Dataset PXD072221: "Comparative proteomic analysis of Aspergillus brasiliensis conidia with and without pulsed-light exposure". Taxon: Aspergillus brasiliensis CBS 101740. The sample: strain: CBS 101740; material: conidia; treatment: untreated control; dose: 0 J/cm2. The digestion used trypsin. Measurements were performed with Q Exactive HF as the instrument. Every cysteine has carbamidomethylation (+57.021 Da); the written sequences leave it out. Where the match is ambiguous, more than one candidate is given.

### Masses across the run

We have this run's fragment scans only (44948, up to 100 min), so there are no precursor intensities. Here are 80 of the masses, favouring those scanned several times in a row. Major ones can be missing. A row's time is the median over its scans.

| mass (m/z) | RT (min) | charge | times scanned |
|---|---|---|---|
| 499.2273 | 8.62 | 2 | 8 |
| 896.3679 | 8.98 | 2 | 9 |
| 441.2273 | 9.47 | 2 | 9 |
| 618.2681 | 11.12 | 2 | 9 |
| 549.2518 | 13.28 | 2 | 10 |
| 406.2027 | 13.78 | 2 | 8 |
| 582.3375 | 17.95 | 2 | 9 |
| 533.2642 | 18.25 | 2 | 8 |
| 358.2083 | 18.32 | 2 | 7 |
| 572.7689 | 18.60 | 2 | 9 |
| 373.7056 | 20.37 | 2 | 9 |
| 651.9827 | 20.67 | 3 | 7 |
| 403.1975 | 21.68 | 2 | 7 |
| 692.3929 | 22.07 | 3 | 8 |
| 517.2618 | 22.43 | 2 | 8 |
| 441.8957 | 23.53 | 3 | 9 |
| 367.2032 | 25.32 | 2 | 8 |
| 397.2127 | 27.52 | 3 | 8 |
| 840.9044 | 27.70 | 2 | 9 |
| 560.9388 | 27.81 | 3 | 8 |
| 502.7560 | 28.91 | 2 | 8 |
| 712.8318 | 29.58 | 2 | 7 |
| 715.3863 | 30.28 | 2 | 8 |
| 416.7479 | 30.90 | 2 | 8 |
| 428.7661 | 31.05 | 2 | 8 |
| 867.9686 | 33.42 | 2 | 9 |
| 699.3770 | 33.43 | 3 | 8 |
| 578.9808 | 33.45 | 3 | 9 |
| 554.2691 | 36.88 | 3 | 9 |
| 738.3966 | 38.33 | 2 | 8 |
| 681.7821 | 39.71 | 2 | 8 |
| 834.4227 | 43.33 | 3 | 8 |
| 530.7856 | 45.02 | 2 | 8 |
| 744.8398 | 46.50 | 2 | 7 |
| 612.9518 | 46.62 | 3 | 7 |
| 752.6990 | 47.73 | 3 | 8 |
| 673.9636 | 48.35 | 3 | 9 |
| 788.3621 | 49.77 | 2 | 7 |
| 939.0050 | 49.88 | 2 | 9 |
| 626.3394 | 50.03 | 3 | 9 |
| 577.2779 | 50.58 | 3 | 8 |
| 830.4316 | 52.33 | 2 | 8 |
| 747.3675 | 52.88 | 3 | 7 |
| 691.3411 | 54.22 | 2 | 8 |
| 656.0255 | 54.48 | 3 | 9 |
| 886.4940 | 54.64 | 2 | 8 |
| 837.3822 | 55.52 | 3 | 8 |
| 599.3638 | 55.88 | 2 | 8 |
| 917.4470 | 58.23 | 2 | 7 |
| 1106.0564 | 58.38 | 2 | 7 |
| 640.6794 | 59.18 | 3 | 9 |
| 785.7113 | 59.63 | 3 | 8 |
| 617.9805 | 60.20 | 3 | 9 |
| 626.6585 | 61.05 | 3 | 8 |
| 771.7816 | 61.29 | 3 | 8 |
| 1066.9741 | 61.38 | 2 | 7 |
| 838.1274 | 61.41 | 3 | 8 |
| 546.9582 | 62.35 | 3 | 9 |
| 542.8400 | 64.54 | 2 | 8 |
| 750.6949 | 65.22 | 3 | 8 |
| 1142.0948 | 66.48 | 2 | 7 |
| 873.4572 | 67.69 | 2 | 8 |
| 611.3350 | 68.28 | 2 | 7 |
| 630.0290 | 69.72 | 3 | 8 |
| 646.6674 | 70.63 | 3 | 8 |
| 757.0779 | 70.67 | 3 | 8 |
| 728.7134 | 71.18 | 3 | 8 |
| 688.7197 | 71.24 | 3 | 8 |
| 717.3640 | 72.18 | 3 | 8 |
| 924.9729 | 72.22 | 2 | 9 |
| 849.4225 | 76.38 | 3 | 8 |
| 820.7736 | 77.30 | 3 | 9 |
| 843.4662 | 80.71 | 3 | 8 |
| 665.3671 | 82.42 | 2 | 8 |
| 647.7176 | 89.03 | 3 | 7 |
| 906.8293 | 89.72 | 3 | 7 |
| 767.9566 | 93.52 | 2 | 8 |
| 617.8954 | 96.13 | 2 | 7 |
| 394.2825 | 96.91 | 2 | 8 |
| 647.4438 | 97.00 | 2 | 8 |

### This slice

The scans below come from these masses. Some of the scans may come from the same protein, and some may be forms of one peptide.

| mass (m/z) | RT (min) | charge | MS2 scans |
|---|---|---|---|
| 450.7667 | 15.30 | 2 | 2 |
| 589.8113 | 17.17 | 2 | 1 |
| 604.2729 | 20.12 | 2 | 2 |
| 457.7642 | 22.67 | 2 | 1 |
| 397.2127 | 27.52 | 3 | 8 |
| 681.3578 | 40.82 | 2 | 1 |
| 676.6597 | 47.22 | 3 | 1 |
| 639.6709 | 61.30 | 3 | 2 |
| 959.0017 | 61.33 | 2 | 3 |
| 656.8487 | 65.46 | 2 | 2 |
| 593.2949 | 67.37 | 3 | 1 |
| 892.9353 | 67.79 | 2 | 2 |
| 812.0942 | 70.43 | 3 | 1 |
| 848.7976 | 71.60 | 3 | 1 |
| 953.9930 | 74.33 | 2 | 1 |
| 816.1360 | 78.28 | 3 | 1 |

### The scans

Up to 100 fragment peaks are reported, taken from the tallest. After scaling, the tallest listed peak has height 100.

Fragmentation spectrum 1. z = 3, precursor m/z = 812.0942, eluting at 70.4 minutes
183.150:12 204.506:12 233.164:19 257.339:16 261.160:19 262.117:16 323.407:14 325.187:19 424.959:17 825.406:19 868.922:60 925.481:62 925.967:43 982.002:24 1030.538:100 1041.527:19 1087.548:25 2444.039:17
Best hit: IFNPLLSSNQDRPYTLSEALR (prob. 90%)
Protein: Bacterial surface antigen (D15) domain-containing protein (ASPBRDRAFT_115032, A0A1L9UYX3)
Matched peaks: 825.406 [y(14) 2+], 868.922 [y(15) 2+], 925.481 [y(16) 2+], 982.002 [y(17) 2+], 1030.538 [y(18) 2+], 1087.548 [y(19) 2+], 261.160 [b(2)], 233.164 [a(2)], 262.117 [FN internal]

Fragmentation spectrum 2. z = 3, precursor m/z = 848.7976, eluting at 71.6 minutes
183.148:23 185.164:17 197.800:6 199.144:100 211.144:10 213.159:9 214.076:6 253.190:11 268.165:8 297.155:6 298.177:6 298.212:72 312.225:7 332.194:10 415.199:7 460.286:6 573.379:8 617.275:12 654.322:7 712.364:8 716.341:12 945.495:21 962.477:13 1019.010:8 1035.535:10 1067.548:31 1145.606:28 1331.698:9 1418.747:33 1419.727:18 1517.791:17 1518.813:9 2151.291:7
Best hit: none found

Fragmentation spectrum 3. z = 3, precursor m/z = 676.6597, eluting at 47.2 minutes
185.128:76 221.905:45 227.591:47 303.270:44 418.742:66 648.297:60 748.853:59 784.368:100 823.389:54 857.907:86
Best hit: IAEFAEAEDTDAYRGITR (prob. 90%)
Protein: Importin N-terminal domain-containing protein (ASPBRDRAFT_123153, A0A1L9UL21)
Matched peaks: 418.742 [y(7) 2+], 748.853 [y(13) 2+], 784.368 [y(14) 2+], 857.907 [y(15) 2+], 185.128 [b(2)]

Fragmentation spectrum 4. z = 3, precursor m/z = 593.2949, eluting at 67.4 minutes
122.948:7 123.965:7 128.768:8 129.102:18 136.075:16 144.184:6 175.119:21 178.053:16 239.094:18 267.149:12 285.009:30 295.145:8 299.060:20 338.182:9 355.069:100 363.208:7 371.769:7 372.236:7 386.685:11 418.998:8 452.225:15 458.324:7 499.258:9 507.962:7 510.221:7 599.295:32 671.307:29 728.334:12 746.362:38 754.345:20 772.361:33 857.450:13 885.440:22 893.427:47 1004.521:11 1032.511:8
Best hit: RVQDGDTLFFFNYR (prob. 99%)
Protein: 2,3-bisphosphoglycerate-independent phosphoglycerate mutase (ASPBRDRAFT_125061, A0A1L9UK64)
Matched peaks: 175.119 [y(1)], 338.182 [y(2)], 452.225 [y(3)], 599.295 [y(4)], 746.362 [y(5)], 893.427 [y(6)], 499.258 [b(4)], 671.307 [b(6)], 772.361 [b(7)], 386.685 [b(7) 2+], 885.440 [b(8)], 1032.511 [b(9)], 754.345 [b(7)-H2O], 857.450 [a(8)], 1004.521 [a(9)], 267.149 [FF-CO internal], 295.145 [FF internal], 136.075 [Y immonium]

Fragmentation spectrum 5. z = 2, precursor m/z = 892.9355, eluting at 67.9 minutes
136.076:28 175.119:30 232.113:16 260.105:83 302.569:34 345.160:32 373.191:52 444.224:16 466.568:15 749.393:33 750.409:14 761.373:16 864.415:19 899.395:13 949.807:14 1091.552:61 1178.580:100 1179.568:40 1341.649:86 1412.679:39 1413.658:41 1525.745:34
Best hit: VCLAYSGGLDTSCILR (prob. 99%)
Protein: Argininosuccinate synthase (ASPBRDRAFT_46323, A0A1L9UBH9)
Matched peaks: 175.119 [y(1)], 749.393 [y(6)], 864.415 [y(7)], 1091.552 [y(10)], 1178.580 [y(11)], 1341.649 [y(12)], 1412.679 [y(13)], 1525.745 [y(14)], 260.105 [b(2)], 373.191 [b(3)], 444.224 [b(4)], 232.113 [a(2)], 345.160 [CLA internal], 136.076 [Y immonium]

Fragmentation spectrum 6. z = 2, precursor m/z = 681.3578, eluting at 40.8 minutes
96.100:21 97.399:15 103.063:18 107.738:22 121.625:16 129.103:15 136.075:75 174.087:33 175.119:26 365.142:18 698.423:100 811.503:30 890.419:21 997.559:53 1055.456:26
Best hit: NSYGELPAAQIAK (prob. 90%)
Protein: Intimal thickness related receptor IRP domain-containing protein (ASPBRDRAFT_36601, A0A1L9V0L0)
Matched peaks: 698.423 [y(7)], 811.503 [y(8)], 997.559 [y(10)], 365.142 [b(3)], 129.103 [y(1)-H2O], 174.087 [a(2)], 136.075 [Y immonium]

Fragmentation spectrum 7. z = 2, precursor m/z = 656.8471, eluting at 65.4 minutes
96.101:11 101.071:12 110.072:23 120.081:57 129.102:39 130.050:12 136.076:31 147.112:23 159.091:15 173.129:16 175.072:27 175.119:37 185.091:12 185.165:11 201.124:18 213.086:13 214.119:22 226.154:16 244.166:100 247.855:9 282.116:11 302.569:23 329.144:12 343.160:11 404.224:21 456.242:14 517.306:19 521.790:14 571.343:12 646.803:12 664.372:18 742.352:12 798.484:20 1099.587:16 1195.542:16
Best hit: VNDWNIDLVPK (prob. 99%)
Protein: Rab GDP dissociation inhibitor (ASPBRDRAFT_115553, A0A1L9UXN8)
Matched peaks: 147.112 [y(1)], 244.166 [y(2)], 571.343 [y(5)], 798.484 [y(7)], 1099.587 [y(9)], 214.119 [b(2)], 329.144 [b(3)], 742.352 [b(6)], 129.102 [y(1)-H2O], 226.154 [y(2)-H2O], 343.160 [NID internal], 456.242 [NIDL internal], 159.091 [W immonium]

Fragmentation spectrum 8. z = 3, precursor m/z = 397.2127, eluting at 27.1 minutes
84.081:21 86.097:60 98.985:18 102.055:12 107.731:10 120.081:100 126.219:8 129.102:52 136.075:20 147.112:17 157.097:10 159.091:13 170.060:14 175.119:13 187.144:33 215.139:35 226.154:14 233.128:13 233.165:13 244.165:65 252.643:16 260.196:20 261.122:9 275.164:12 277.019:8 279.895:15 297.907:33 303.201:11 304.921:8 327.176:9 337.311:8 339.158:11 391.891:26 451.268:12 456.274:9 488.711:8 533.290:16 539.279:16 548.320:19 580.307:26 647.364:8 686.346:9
Best hit: SPKPEFPYPK (prob. 98%)
Protein: 2,3-bisphosphoglycerate-independent phosphoglycerate mutase (ASPBRDRAFT_125061, A0A1L9UK64)
Matched peaks: 147.112 [y(1)], 244.165 [y(2)], 252.643 [y(4) 2+], 157.097 [b(3) 2+], 539.279 [b(5)], 686.346 [b(6)], 129.102 [y(1)-H2O], 226.154 [y(2)-H2O], 84.081 [K-NH3 immonium], 102.055 [E immonium], 120.081 [F immonium], 136.075 [Y immonium]

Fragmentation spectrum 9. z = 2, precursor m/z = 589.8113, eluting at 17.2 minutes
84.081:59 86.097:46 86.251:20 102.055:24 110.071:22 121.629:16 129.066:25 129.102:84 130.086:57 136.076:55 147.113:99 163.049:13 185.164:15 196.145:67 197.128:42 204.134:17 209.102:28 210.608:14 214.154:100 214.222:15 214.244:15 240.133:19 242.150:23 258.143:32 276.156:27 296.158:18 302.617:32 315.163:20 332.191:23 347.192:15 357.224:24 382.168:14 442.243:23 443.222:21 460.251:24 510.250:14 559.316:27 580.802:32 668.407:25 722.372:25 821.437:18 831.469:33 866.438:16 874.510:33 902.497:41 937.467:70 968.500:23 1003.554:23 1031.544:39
Best hit: QIAGSYVQQGK (prob. 99%)
Protein: Rab GDP dissociation inhibitor (ASPBRDRAFT_115553, A0A1L9UXN8)
Matched peaks: 147.113 [y(1)], 204.134 [y(2)], 332.191 [y(3)], 460.251 [y(4)], 559.316 [y(5)], 722.372 [y(6)], 866.438 [y(8)], 937.467 [y(9)], 242.150 [b(2)], 129.102 [y(1)-H2O], 130.086 [y(1)-NH3], 315.163 [y(3)-NH3], 442.243 [y(4)-H2O], 443.222 [y(4)-NH3], 296.158 [b(3)-NH3], 214.154 [a(2)], 580.802 [precursor-H2O 2+], 129.066 [AG internal], 84.081 [K-NH3 immonium], 86.097 [L/I immonium], 136.076 [Y immonium]
Probably mixed in: LSRPLTYAEK (2+, m/z 589.33): 276.156 [y(2)], 347.192 [y(3)], 357.224 [b(3)], 668.407 [b(6)], 821.437 [y(7)], 831.469 [b(7)], 1031.544 [b(9)]

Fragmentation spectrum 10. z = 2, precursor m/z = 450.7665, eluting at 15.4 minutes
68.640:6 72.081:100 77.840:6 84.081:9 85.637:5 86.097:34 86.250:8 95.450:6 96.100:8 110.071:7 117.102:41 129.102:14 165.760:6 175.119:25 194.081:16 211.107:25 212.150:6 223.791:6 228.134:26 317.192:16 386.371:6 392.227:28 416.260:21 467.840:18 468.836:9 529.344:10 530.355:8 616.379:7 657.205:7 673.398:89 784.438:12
Best hit: VQGSIVAAR (prob. 99%)
Protein: Enoyl reductase (ER) domain-containing protein (ASPBRDRAFT_130124, A0A1L9UDW2)
Matched peaks: 175.119 [y(1)], 317.192 [y(3)], 416.260 [y(4)], 529.344 [y(5)], 616.379 [y(6)], 673.398 [y(7)], 228.134 [b(2)], 784.438 [y(8)-NH3], 392.227 [y(8)-H2O 2+], 211.107 [b(2)-NH3], 72.081 [V immonium], 86.097 [L/I immonium]

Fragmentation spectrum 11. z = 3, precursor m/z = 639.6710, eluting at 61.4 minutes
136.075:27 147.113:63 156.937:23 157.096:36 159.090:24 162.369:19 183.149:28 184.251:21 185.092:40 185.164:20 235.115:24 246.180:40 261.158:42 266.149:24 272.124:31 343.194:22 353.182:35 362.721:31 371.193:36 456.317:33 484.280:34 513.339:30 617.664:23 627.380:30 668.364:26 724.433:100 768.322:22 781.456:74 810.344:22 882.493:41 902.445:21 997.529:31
Best hit: SPSVLTTSFDTGPNGPIVK (prob. 99%)
Protein: Isochorismatase-like domain-containing protein (ASPBRDRAFT_66469, A0A1L9UFA3)
Matched peaks: 147.113 [y(1)], 246.180 [y(2)], 456.317 [y(4)], 513.339 [y(5)], 627.380 [y(6)], 724.433 [y(7)], 362.721 [y(7) 2+], 781.456 [y(8)], 882.493 [y(9)], 997.529 [y(10)], 185.092 [b(2)], 272.124 [b(3)], 371.193 [b(4)], 484.280 [b(5)], 353.182 [b(4)-H2O], 668.364 [b(7)-H2O], 157.096 [a(2)]

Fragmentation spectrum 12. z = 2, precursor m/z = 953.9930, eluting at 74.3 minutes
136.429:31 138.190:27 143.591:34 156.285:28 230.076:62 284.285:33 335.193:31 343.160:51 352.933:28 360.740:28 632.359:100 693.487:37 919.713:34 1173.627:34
Best hit: NDLLDYAAQTGIPVTSTK (prob. 90%)
Protein: Argininosuccinate synthase (ASPBRDRAFT_46323, A0A1L9UBH9)
Matched peaks: 335.193 [y(3)], 632.359 [y(6)], 1173.627 [y(12)], 230.076 [b(2)], 343.160 [b(3)]

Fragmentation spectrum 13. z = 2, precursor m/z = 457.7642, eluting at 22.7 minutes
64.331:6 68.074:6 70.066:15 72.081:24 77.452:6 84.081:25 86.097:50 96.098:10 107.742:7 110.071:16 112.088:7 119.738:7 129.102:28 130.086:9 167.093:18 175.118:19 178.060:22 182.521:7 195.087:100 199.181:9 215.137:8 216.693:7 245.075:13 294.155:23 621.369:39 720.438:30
Best hit: GHVYILGR (prob. 90%)
Protein: Argininosuccinate synthase (ASPBRDRAFT_46323, A0A1L9UBH9)
Matched peaks: 175.118 [y(1)], 621.369 [y(5)], 720.438 [y(6)], 195.087 [b(2)], 294.155 [b(3)], 167.093 [a(2)], 72.081 [V immonium], 86.097 [L/I immonium], 110.071 [H immonium], 112.088 [R-NH3 immonium]

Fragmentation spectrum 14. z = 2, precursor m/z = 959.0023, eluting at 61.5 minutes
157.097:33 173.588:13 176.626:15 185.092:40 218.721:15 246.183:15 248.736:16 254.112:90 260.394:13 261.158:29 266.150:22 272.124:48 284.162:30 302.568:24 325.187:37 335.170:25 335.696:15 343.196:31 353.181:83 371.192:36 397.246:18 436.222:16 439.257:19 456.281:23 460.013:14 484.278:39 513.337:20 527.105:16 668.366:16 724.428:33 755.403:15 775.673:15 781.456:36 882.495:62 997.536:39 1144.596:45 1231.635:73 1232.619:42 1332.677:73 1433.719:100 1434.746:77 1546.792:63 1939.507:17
The same neutral mass as scan 11, in a different charge state and at about the same time. The peaks in common include scan 11's b(4), b(5), y(2), y(5), y(7), y(8), y(9) and y(10).
Best hit: SPSVLTTSFDTGPNGPIVK (prob. 99%)
Protein: Isochorismatase-like domain-containing protein (ASPBRDRAFT_66469, A0A1L9UFA3)
Matched peaks: 246.183 [y(2)], 513.337 [y(5)], 724.428 [y(7)], 781.456 [y(8)], 882.495 [y(9)], 997.536 [y(10)], 1144.596 [y(11)], 1231.635 [y(12)], 1332.677 [y(13)], 1433.719 [y(14)], 1546.792 [y(15)], 185.092 [b(2)], 272.124 [b(3)], 371.192 [b(4)], 484.278 [b(5)], 254.112 [b(3)-H2O], 353.181 [b(4)-H2O], 668.366 [b(7)-H2O], 755.403 [b(8)-H2O], 157.097 [a(2)], 343.196 [a(4)], 456.281 [a(5)], 266.150 [PSV-H2O internal], 284.162 [PSV internal], 397.246 [PSVL internal]

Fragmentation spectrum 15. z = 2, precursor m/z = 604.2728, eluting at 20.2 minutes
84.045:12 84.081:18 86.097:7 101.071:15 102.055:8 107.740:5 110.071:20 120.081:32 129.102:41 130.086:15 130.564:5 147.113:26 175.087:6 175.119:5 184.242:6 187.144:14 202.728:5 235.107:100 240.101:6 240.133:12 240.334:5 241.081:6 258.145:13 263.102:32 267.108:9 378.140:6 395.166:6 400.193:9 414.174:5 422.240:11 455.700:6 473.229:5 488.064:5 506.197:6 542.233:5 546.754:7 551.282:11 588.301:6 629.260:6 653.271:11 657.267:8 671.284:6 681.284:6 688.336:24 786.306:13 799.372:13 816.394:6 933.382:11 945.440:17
Best hit: DFEQHEFQK (prob. 99%)
Protein: Isochorismatase-like domain-containing protein (ASPBRDRAFT_66469, A0A1L9UFA3)
Matched peaks: 147.113 [y(1)], 422.240 [y(3)], 551.282 [y(4)], 688.336 [y(5)], 816.394 [y(6)], 945.440 [y(7)], 473.229 [y(7) 2+], 546.754 [y(8) 2+], 263.102 [b(2)], 657.267 [b(5)], 786.306 [b(6)], 933.382 [b(7)], 129.102 [y(1)-H2O], 130.086 [y(1)-NH3], 258.145 [y(2)-NH3], 799.372 [y(6)-NH3], 400.193 [y(6)-NH3 2+], 235.107 [a(2)], 267.108 [HE internal], 395.166 [EQH internal], 414.174 [HEF internal], 542.233 [FEQH internal], 84.045 [E-H2O immonium], 84.081 [K-NH3 immonium], 101.071 [Q immonium], 102.055 [E immonium], 110.071 [H immonium], 120.081 [F immonium]

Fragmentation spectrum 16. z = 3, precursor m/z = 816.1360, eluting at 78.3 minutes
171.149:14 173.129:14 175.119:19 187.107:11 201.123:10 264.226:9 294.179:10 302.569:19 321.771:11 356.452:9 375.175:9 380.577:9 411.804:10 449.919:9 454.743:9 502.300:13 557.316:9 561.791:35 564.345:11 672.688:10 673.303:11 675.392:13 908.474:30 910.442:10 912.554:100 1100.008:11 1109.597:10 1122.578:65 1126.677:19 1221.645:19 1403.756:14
Best hit: VLTHLAGDTVDVVTIPTVIGLQGK (prob. 90%)
Protein: Dienelactone hydrolase (ASPBRDRAFT_70467, A0A1L9UYX7)
Matched peaks: 502.300 [y(5)], 912.554 [y(9)], 1126.677 [y(11)], 564.345 [b(5)], 908.474 [b(9)], 454.743 [b(9) 2+], 1122.578 [b(11)], 561.791 [b(11) 2+], 1221.645 [b(12)], 187.107 [y(2)-NH3], 1403.756 [b(14)-H2O], 173.129 [TV-CO internal], 201.123 [TV internal]

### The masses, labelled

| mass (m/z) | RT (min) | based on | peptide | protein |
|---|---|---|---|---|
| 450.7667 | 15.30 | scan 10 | VQGSIVAAR | Enoyl reductase (ER) domain-containing protein (A0A1L9UDW2) |
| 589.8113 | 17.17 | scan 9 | QIAGSYVQQGK | Rab GDP dissociation inhibitor (A0A1L9UXN8) |
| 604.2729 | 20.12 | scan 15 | DFEQHEFQK | Isochorismatase-like domain-containing protein (A0A1L9UFA3) |
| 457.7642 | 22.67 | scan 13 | GHVYILGR | Argininosuccinate synthase (A0A1L9UBH9) |
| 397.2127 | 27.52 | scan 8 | SPKPEFPYPK | 2,3-bisphosphoglycerate-independent phosphoglycerate mutase (A0A1L9UK64) |
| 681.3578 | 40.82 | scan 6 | NSYGELPAAQIAK | Intimal thickness related receptor IRP domain-containing protein (A0A1L9V0L0) |
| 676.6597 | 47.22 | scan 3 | IAEFAEAEDTDAYRGITR | Importin N-terminal domain-containing protein (A0A1L9UL21) |
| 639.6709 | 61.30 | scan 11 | SPSVLTTSFDTGPNGPIVK | Isochorismatase-like domain-containing protein (A0A1L9UFA3) |
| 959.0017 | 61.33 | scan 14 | SPSVLTTSFDTGPNGPIVK | Isochorismatase-like domain-containing protein (A0A1L9UFA3) |
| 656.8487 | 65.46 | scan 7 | VNDWNIDLVPK | Rab GDP dissociation inhibitor (A0A1L9UXN8) |
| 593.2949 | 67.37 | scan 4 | RVQDGDTLFFFNYR | 2,3-bisphosphoglycerate-independent phosphoglycerate mutase (A0A1L9UK64) |
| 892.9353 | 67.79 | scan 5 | VCLAYSGGLDTSCILR | Argininosuccinate synthase (A0A1L9UBH9) |
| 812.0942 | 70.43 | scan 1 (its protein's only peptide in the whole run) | IFNPLLSSNQDRPYTLSEALR | Bacterial surface antigen (D15) domain-containing protein (A0A1L9UYX3) (rests on one peptide) |
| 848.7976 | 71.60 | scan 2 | not assigned | - |
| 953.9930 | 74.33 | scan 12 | NDLLDYAAQTGIPVTSTK | Argininosuccinate synthase (A0A1L9UBH9) |
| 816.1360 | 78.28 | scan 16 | VLTHLAGDTVDVVTIPTVIGLQGK | Dienelactone hydrolase (A0A1L9UYX7) |

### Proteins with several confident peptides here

- Scans 4 and 8: 2 peptides of 2,3-bisphosphoglycerate-independent phosphoglycerate mutase (ASPBRDRAFT_125061, A0A1L9UK64). These scans cover residues 254-267 and 284-293 of its 520 residues.
- Scans 5, 12 and 13: 3 peptides of Argininosuccinate synthase (ASPBRDRAFT_46323, A0A1L9UBH9). These scans cover residues 8-23, 159-176 and 356-363 of its 417 residues.
- Scans 7 and 9: 2 peptides of Rab GDP dissociation inhibitor (ASPBRDRAFT_115553, A0A1L9UXN8). These scans cover residues 74-84 and 109-119 of its 468 residues.
- Scans 11, 14 and 15: 2 peptides of Isochorismatase-like domain-containing protein (ASPBRDRAFT_66469, A0A1L9UFA3). These scans cover residues 30-38 and 52-70 of its 209 residues.